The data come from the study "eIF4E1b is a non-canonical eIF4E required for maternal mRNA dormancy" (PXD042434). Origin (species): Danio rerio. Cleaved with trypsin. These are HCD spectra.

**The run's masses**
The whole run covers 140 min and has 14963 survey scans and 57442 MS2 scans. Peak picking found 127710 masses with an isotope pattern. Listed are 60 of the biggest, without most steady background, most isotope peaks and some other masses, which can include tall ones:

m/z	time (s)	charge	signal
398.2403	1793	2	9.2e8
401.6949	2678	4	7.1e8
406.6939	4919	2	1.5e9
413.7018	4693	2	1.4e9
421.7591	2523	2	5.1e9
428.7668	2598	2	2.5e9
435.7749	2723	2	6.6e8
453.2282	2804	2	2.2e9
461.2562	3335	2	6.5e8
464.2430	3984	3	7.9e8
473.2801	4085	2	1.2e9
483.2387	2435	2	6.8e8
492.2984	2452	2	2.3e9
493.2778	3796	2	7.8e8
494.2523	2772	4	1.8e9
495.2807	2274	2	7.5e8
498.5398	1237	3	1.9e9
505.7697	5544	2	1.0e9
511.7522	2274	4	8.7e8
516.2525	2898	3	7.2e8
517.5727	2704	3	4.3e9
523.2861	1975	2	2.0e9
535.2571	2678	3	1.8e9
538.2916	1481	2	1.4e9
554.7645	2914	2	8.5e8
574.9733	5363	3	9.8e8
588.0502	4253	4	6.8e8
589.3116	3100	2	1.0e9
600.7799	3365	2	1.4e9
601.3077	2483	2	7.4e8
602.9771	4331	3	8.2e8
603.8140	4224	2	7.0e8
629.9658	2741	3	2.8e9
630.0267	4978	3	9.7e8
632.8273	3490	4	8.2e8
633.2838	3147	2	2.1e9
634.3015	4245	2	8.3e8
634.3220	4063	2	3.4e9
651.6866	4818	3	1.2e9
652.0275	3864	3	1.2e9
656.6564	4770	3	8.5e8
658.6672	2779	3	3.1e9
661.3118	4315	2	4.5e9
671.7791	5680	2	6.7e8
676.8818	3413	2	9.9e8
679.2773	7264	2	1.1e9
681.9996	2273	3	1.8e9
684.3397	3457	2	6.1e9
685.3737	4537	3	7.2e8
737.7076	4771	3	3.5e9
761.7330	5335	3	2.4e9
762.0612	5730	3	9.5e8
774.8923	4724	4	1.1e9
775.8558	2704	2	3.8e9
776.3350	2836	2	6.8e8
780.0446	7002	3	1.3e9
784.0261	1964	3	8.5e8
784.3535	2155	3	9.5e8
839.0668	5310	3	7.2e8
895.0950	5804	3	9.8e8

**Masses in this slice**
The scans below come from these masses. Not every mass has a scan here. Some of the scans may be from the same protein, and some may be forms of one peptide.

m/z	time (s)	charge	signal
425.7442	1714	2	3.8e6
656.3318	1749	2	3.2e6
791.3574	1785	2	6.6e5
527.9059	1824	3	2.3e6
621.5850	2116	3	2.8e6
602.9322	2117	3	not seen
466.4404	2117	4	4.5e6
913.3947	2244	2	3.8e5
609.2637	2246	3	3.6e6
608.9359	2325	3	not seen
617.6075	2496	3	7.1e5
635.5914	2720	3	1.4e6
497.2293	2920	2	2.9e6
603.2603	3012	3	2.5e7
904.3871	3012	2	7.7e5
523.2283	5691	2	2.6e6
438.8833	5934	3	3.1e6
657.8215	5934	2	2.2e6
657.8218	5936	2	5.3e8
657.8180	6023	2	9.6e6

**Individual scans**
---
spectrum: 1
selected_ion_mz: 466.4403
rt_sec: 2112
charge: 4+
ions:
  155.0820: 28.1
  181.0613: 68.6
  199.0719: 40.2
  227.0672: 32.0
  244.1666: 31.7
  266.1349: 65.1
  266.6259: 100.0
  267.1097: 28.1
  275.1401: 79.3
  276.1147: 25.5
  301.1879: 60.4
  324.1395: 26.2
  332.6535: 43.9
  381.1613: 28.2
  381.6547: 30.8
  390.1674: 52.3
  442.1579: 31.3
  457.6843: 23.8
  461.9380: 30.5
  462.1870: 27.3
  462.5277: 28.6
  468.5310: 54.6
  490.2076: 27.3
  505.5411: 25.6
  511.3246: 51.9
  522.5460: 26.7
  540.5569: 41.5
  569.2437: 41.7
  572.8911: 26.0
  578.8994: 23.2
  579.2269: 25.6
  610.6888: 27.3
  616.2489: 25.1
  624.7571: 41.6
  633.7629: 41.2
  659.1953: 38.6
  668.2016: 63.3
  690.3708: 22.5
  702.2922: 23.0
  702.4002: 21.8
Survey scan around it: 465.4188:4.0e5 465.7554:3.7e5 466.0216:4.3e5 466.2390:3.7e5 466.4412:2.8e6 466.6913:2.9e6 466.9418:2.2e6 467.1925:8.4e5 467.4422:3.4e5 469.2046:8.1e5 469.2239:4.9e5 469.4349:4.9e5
Fragment assignments:
155.0820 int. GP
227.0672 b2-NH3
244.1666 y2
267.1097 int. EH
301.1879 y3
324.1395 y6-NH3^2
332.6535 y6^2
381.1613 y7-H2O^2
381.6547 y7-NH3^2
390.1674 y7^2
442.1579 b4-H2O
461.9380 precursor-H2O^4
462.1870 precursor-NH3^4
468.5310 y13^3
490.2076 y9^2
511.3246 y5
540.5569 y15^3
569.2437 y11^2
578.8994 y16^3
624.7571 y12-H2O^2
633.7629 y12^2
668.2016 b12-NH3^2
702.2922 y13^2
Likeliest peptide: QDSEHESAAEDDPLGPK with a calcium ion in place of two protons (+37.947 Da); the site is not settled
Reliability: 90%
Protein: Zgc:55673 protein (lsm14b, A8E580)

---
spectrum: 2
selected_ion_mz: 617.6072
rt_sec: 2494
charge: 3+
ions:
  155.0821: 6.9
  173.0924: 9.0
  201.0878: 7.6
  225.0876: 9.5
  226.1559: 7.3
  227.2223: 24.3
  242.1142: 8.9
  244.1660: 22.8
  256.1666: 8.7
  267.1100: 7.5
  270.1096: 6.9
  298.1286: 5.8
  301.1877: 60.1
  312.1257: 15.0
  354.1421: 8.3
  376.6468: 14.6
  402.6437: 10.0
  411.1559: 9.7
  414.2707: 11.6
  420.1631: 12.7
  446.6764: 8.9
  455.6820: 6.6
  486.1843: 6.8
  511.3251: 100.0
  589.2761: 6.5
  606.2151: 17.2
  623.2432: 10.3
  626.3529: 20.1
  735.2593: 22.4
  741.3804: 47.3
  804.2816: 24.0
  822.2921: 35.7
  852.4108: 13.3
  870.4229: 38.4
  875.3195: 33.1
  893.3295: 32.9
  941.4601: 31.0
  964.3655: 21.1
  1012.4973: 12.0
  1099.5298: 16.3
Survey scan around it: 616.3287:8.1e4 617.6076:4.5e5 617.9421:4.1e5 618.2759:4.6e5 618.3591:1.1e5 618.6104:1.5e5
Against scan 1, this peptide measures about 11.93 Da lighter. The peaks in common include scan 1's y2, y3 and y5.
Fragment assignments:
155.0821 b1
173.0924 int. AE-CO
201.0878 int. AE
226.1559 y2-H2O
242.1142 a2
244.1660 y2
256.1666 y5^2
267.1100 int. EH
270.1096 b2
301.1877 y3
312.1257 b5^2
354.1421 int. SEH
376.6468 b6^2
411.1559 b7-H2O^2
414.2707 y4
420.1631 b7^2
446.6764 b8-H2O^2
455.6820 b8^2
486.1843 b4
511.3251 y5
606.2151 b5-NH3
623.2432 b5
626.3529 y6
735.2593 b6-NH3
741.3804 y7
822.2921 b7-NH3
852.4108 y8-H2O
870.4229 y8
893.3295 b8-NH3
941.4601 y9
964.3655 b9-NH3
1012.4973 y10
1099.5298 y11
Likeliest peptide: [Delta:H(2)C(2)]-QDSEHESAAEDDPLGPK
Reliability: 80%
Protein: Zgc:55673 protein (lsm14b, A8E580), if the peptide is right

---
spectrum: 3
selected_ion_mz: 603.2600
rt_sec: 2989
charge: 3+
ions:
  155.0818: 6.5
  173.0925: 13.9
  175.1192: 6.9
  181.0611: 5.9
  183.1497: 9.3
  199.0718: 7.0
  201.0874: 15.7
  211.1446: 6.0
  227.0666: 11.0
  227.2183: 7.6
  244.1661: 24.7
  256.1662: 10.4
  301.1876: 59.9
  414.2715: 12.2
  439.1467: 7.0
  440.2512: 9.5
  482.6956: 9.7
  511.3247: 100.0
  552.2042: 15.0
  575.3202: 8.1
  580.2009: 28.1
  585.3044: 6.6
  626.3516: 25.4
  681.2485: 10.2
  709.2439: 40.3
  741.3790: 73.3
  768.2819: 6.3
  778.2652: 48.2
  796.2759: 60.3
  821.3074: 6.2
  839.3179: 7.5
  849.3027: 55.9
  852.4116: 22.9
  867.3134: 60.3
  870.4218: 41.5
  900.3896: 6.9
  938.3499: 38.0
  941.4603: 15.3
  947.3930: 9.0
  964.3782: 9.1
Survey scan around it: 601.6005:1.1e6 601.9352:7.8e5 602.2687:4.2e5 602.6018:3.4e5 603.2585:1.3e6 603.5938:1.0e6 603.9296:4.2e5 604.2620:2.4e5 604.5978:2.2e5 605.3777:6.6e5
Against scan 1, the neutral mass is about 54.97 Da lighter. Shared peaks include that scan's y2, y3 and y5.
Fragment assignments:
155.0818 int. GP
173.0925 int. AE-CO
183.1497 int. PL-CO
199.0718 a2
201.0874 int. AE
211.1446 int. PL
227.0666 b2
244.1661 y2
256.1662 y5^2
301.1876 y3
414.2715 y4
511.3247 y5
552.2042 a5
580.2009 b5
626.3516 y6
681.2485 a6
709.2439 b6
741.3790 y7
768.2819 a7
778.2652 b7-H2O
796.2759 b7
839.3179 a8
849.3027 b8-H2O
852.4116 y8-H2O
867.3134 b8
870.4218 y8
938.3499 b9
941.4603 y9
Likeliest peptide: [Gln->pyro-Glu]-QDSEHESAAEDDPLGPK
Reliability: 99%
Protein: Zgc:55673 protein (lsm14b, A8E580)

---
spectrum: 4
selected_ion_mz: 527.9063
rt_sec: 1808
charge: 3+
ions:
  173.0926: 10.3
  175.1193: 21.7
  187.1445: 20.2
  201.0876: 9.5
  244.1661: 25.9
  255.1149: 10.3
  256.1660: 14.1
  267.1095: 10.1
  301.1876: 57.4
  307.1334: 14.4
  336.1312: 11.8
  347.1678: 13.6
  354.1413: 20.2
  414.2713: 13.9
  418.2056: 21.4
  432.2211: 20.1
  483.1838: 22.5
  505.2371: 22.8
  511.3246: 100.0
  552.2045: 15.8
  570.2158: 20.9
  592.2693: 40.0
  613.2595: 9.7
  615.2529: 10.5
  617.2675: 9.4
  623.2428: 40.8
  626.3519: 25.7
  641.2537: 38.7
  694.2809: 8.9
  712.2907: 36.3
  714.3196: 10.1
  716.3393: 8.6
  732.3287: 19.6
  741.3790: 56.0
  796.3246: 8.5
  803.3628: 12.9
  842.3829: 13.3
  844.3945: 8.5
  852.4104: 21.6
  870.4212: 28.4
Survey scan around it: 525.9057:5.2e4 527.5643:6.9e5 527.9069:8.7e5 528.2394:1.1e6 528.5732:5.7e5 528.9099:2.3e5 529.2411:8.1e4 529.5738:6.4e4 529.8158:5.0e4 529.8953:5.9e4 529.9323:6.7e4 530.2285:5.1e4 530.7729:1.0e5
Against scan 3, the neutral mass is about 226.06 Da lighter. Recurring here: that scan's y2, y3, y4, y5, y5^2, y6, y7 and y8. Moved by the same mass: that scan's b5 to 354.1413 (b3 here), b6 to 483.1838 (b4 here), b7 to 570.2158 (b5 here), b8 to 641.2537 (b6 here), b9 to 712.2907 (b7 here).
Fragment assignments:
173.0926 int. AE-CO
201.0876 int. AE
244.1661 y2
256.1660 y5^2
267.1095 int. EH
301.1876 y3
336.1312 b3-H2O
354.1413 b3
414.2713 y4
483.1838 b4
511.3246 y5
552.2045 b5-H2O
570.2158 b5
613.2595 a6
623.2428 b6-H2O
626.3519 y6
641.2537 b6
694.2809 b7-H2O
712.2907 b7
741.3790 y7
852.4104 y8-H2O
870.4212 y8
Likeliest peptide: SEHESAAEDDPLGPK
Reliability: 99%
Protein: Zgc:55673 protein (lsm14b, A8E580)

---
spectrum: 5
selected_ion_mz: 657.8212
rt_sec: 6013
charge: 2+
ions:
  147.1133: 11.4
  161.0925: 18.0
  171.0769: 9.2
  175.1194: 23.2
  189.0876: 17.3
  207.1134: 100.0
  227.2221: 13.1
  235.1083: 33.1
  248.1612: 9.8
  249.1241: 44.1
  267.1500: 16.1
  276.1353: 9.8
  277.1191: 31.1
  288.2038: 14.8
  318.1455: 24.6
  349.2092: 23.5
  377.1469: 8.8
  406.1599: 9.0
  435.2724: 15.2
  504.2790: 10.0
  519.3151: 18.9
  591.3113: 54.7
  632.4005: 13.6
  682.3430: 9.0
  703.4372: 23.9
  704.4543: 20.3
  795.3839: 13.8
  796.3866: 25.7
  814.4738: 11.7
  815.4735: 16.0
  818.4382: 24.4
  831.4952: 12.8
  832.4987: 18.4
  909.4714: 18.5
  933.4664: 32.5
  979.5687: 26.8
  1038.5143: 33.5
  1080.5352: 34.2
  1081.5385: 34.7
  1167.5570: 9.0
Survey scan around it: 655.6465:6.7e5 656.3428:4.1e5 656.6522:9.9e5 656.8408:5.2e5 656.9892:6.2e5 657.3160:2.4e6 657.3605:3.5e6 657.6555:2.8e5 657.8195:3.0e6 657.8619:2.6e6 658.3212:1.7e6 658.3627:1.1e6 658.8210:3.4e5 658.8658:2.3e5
Fragment assignments:
175.1194 y1
207.1134 a2
235.1083 b2
288.2038 y2
377.1469 int. FDN
504.2790 y4
591.3113 y5
818.4382 y7
933.4664 y8
1080.5352 y9
1081.5385 y9 isotope
Likeliest peptide: SFFDNISSELR
Reliability: 99%
Protein: Zgc:55673 protein (lsm14b, A8E580)
Likely also present: TSFFQALGITTK (2+), giving y1 147.1133, b2 189.0876, y2 248.1612, y3 349.2092, y5 519.3151, y6 632.4005, y7 703.4372, y8 831.4952

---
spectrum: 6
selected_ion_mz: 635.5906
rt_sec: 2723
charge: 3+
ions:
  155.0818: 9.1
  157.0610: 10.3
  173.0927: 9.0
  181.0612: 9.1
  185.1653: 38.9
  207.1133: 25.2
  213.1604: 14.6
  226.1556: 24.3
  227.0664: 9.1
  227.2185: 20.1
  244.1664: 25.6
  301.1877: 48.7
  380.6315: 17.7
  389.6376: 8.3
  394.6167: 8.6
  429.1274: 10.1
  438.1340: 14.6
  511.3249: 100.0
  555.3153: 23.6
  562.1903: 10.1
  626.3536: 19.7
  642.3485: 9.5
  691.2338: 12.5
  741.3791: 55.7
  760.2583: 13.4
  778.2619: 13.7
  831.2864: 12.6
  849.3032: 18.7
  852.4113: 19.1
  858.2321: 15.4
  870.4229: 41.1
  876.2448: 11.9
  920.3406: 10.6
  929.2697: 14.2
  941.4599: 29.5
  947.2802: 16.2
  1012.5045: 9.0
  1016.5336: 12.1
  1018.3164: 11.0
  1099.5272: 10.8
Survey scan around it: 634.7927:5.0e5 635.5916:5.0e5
Compared with scan 1, the neutral mass is about 42.02 Da heavier. Recurring here: scan 1's y2, y3 and y5.
Fragment assignments:
155.0818 int. GP
226.1556 y2-H2O
227.0664 b2-NH3
244.1664 y2
301.1877 y3
394.6167 b6-H2O^2
438.1340 b7-H2O^2
511.3249 y5
626.3536 y6
741.3791 y7
852.4113 y8-H2O
870.4229 y8
876.2448 b7-NH3
941.4599 y9
947.2802 b8-NH3
1012.5045 y10
1018.3164 b9-NH3
1099.5272 y11
Likeliest peptide: QDS[Phospho]EHESAAEDDPLGPK
Reliability: 90%
Protein: Zgc:55673 protein (lsm14b, A8E580)

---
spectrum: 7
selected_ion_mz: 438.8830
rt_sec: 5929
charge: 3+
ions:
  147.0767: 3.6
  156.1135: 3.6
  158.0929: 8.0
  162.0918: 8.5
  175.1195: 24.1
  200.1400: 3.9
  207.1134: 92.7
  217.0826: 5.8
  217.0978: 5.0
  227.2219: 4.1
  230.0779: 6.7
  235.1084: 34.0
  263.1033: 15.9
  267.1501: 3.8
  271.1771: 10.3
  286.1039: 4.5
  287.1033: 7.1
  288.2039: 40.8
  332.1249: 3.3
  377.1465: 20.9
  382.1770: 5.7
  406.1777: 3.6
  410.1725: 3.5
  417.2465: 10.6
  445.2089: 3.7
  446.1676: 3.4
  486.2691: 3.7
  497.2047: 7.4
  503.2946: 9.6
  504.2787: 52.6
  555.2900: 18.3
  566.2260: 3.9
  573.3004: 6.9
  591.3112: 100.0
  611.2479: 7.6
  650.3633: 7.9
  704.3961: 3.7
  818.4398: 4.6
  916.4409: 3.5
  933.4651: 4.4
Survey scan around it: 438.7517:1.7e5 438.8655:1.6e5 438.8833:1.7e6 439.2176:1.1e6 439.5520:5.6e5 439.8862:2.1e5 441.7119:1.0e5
Same neutral mass as scan 5, at another charge. The peaks in common include scan 5's b2, y1, y2, y4, y5, y7 and y8.
Fragment assignments:
158.0929 y1-NH3
175.1195 y1
207.1134 a2
217.0826 int. SE
217.0978 b2-H2O
230.0779 int. DN
235.1084 b2
263.1033 int. FD
271.1771 y2-NH3
288.2039 y2
377.1465 int. FDN
382.1770 b3
410.1725 int. FFD
417.2465 y3
486.2691 y4-H2O
497.2047 b4
504.2787 y4
573.3004 y5-H2O
591.3112 y5
611.2479 b5
704.3961 y6
818.4398 y7
916.4409 y8-NH3
933.4651 y8
Likeliest peptide: SFFDNISSELR
Reliability: 99%
Protein: Zgc:55673 protein (lsm14b, A8E580)

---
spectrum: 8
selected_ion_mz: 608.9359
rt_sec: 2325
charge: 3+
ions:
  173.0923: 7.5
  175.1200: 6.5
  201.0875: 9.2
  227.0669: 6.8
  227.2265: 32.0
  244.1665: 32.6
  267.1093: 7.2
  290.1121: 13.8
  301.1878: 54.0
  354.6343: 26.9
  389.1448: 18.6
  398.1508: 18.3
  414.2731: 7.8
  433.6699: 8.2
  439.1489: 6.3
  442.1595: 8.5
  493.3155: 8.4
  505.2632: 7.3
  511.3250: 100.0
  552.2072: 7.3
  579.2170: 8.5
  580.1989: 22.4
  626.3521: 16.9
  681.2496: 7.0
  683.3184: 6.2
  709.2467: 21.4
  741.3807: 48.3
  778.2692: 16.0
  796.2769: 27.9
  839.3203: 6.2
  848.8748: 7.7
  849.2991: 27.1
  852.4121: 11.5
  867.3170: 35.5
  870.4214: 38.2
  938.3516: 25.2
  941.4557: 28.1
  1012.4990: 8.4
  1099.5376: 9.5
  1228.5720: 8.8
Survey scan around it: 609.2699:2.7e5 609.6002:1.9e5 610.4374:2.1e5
Against scan 3, the neutral mass is about 17.03 Da heavier. The peaks in common include that scan's y2, y3, y4, y5, y6, y7, y8 and y9.
Fragment assignments:
173.0923 int. AE-CO
201.0875 int. AE
227.0669 b2-NH3
244.1665 y2
267.1093 int. EH
290.1121 b5-H2O^2
301.1878 y3
354.6343 b6-H2O^2
398.1508 b7-H2O^2
414.2731 y4
433.6699 b8-H2O^2
442.1595 b4-H2O
511.3250 y5
579.2170 b5-H2O
580.1989 b5-NH3
626.3521 y6
683.3184 y13^2
709.2467 b6-NH3
741.3807 y7
796.2769 b7-NH3
848.8748 y16^2
852.4121 y8-H2O
867.3170 b8-NH3
870.4214 y8
938.3516 b9-NH3
941.4557 y9
1012.4990 y10
1099.5376 y11
1228.5720 y12
Likeliest peptide: QDSEHESAAEDDPLGPK
Reliability: 99%
Protein: Zgc:55673 protein (lsm14b, A8E580)

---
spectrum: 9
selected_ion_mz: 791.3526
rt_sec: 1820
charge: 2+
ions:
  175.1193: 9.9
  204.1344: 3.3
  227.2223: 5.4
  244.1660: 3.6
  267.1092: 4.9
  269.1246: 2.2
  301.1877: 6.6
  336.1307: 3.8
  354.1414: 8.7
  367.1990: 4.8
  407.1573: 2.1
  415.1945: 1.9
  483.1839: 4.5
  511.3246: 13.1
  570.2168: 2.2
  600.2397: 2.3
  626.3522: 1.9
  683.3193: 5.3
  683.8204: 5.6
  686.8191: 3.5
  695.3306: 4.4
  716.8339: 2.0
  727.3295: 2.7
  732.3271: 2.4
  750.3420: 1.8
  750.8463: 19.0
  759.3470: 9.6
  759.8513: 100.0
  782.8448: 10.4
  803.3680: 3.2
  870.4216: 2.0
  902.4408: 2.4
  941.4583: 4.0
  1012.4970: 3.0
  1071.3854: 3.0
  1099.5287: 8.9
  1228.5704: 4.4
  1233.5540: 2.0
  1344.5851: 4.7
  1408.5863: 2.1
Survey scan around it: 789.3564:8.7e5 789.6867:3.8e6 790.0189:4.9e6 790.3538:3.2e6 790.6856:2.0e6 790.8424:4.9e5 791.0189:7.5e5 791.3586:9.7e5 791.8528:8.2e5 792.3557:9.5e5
Same neutral mass as scan 4, in a different charge state and at about the same time. Shared peaks include that scan's b3, b4, b5, y2, y3, y5, y6 and y8.
Fragment assignments:
244.1660 y2
301.1877 y3
336.1307 b3-H2O
354.1414 b3
483.1839 b4
511.3246 y5
570.2168 b5
626.3522 y6
683.3193 y13^2
683.8204 y13^2 isotope
782.8448 precursor-NH3^2
870.4216 y8
941.4583 y9
1012.4970 y10
1071.3854 b10
1099.5287 y11
1228.5704 y12
Likeliest peptide: SEHESAAEDDPLGPK
Reliability: 90%
Protein: Zgc:55673 protein (lsm14b, A8E580)

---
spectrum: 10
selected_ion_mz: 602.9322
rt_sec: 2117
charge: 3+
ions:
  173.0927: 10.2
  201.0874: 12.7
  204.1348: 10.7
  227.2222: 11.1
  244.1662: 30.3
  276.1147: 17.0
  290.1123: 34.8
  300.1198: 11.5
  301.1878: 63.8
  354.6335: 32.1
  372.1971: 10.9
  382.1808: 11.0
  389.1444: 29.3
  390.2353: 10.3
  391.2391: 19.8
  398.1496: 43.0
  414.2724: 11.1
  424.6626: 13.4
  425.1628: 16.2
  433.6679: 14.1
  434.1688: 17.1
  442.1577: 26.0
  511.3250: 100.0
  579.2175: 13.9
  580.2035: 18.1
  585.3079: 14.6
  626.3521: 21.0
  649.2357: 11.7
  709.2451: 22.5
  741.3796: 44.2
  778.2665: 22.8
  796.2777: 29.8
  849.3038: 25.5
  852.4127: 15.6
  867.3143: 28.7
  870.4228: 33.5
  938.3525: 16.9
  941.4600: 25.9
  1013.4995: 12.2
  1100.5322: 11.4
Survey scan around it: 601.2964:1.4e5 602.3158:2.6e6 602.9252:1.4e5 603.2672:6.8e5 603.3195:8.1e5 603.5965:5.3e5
Fragment assignments:
173.0927 int. AE-CO
201.0874 int. AE
244.1662 y2
290.1123 b5-H2O^2
301.1878 y3
354.6335 b6-H2O^2
389.1444 b7-H2O^2
398.1496 b7^2
414.2724 y4
424.6626 b8-H2O^2
433.6679 b8^2
442.1577 b4-H2O
511.3250 y5
579.2175 b5-H2O
580.2035 b5-NH3
626.3521 y6
709.2451 b6-NH3
741.3796 y7
778.2665 b7-NH3
849.3038 b8-NH3
852.4127 y8-H2O
870.4228 y8
941.4600 y9
Likeliest peptide: QDSEHES[Dehydrated]AAEDDPLGPK
Reliability: 45%
Other candidates: QDSEHE[Dehydrated]SAAEDDPLGPK, 20%; QDS[Dehydrated]EHESAAEDDPLGPK, 10%; QDSE[Dehydrated]HESAAEDDPLGPK, 5%
The peaks do not settle the modification site.
Protein: Zgc:55673 protein (lsm14b, A8E580), if the peptide is right

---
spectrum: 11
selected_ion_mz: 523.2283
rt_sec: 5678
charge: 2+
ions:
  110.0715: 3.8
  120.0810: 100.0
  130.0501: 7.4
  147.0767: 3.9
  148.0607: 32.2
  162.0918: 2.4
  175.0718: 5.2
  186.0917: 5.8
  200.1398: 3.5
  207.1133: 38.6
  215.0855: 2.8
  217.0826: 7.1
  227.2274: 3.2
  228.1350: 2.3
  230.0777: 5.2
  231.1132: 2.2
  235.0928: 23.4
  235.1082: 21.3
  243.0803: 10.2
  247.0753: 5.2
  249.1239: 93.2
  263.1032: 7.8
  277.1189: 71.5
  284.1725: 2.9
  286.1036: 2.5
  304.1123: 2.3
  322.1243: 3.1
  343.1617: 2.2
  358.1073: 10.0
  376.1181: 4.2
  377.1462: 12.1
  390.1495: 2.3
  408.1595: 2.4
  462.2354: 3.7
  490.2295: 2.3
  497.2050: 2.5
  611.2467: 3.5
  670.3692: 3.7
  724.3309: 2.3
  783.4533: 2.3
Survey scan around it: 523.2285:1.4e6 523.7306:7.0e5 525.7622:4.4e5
Compared with scan 7, this peptide measures about 269.19 Da lighter. Shared peaks include scan 7's b2, b4 and b5. Shifted by that mass: scan 7's y3 to 148.0607 (y1 here), y4 to 235.0928 (y2 here), y5 to 322.1243 (y3 here).
Fragment assignments:
120.0810 F immonium
130.0501 y1-H2O
147.0767 int. SS-CO
148.0607 y1
175.0718 int. SS
200.1398 int. NI-CO
207.1133 a2
217.0826 y2-H2O
228.1350 int. NI
230.0777 int. DN
235.0928 y2
235.1082 b2
263.1032 int. FD
304.1123 y3-H2O
322.1243 y3
343.1617 int. DNI
377.1462 int. FDN
490.2295 int. FDNI
497.2050 b4
611.2467 b5
724.3309 b6
Likeliest peptide: SFFDNISSE
Reliability: 99%
Protein: Zgc:55673 protein (lsm14b, A8E580)

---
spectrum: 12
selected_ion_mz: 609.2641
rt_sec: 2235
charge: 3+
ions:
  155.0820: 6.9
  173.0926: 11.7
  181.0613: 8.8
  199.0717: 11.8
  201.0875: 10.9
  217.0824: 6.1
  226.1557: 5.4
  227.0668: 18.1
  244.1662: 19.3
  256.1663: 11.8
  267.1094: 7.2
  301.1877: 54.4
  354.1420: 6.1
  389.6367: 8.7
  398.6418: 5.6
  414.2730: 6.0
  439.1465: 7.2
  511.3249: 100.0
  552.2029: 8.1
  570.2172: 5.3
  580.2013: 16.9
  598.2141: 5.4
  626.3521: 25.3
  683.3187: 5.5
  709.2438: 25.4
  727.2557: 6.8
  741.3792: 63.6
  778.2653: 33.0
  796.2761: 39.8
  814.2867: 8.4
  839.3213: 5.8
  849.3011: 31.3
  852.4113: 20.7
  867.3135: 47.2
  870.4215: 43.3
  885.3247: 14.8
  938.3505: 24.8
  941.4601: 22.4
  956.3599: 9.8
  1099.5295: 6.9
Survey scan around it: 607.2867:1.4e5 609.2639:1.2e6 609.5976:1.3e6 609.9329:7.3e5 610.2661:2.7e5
Compared with scan 8, this peptide measures about 0.98 Da heavier. Recurring here: that scan's y4, y5, y6, y7, y8, y9, y11 and y13^2.
Fragment assignments:
155.0820 int. GP
173.0926 int. AE-CO
201.0875 int. AE
217.0824 a2
226.1557 y2-H2O
227.0668 b2-H2O
244.1662 y2
256.1663 y5^2
267.1094 int. EH
301.1877 y3
354.1420 int. SEH
398.6418 b7-H2O^2
414.2730 y4
511.3249 y5
570.2172 a5
580.2013 b5-H2O
598.2141 b5
626.3521 y6
683.3187 y13^2
709.2438 b6-H2O
727.2557 b6
741.3792 y7
796.2761 b7-H2O
814.2867 b7
852.4113 y8-H2O
867.3135 b8-H2O
870.4215 y8
885.3247 b8
938.3505 b9-H2O
941.4601 y9
956.3599 b9
1099.5295 y11
Likeliest peptide: Q[Deamidated]DSEHESAAEDDPLGPK
Reliability: 99%
Protein: Zgc:55673 protein (lsm14b, A8E580)

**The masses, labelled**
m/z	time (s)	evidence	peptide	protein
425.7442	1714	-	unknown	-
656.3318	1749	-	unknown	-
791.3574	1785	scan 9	SEHESAAEDDPLGPK	lsm14b
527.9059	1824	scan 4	SEHESAAEDDPLGPK	lsm14b
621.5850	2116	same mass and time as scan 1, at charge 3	QDSEHESAAEDDPLGPK, carrying a calcium ion in place of two protons (+37.947 Da) at an undetermined site	lsm14b
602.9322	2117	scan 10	QDSEHES[Dehydrated]AAEDDPLGPK (only a guess)	lsm14b, if the peptide is right
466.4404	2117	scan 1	QDSEHESAAEDDPLGPK and a calcium ion in place of two protons (+37.947 Da), position not fixed by the fragments	lsm14b
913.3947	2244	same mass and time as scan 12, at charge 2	Q[Deamidated]DSEHESAAEDDPLGPK	lsm14b
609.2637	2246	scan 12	Q[Deamidated]DSEHESAAEDDPLGPK	lsm14b
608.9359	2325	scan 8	QDSEHESAAEDDPLGPK	lsm14b
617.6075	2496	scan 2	[Delta:H(2)C(2)]-QDSEHESAAEDDPLGPK (uncertain)	lsm14b, if the peptide is right
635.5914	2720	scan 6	QDS[Phospho]EHESAAEDDPLGPK	lsm14b
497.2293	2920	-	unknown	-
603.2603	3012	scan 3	[Gln->pyro-Glu]-QDSEHESAAEDDPLGPK	lsm14b
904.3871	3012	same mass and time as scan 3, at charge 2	[Gln->pyro-Glu]-QDSEHESAAEDDPLGPK	lsm14b
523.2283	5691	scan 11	SFFDNISSE	lsm14b
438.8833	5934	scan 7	SFFDNISSELR	lsm14b
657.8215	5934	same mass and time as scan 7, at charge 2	SFFDNISSELR	lsm14b
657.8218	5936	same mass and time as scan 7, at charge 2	SFFDNISSELR	lsm14b
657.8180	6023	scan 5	SFFDNISSELR	lsm14b

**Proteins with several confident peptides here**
- Scans 1, 3, 4, 5, 6, 7, 8, 9, 11 and 12: 4 peptides of Zgc:55673 protein (lsm14b, A8E580). These scans cover residues 292-308 and 316-326 of its 380 residues. Scans 2 and 10 may belong here too.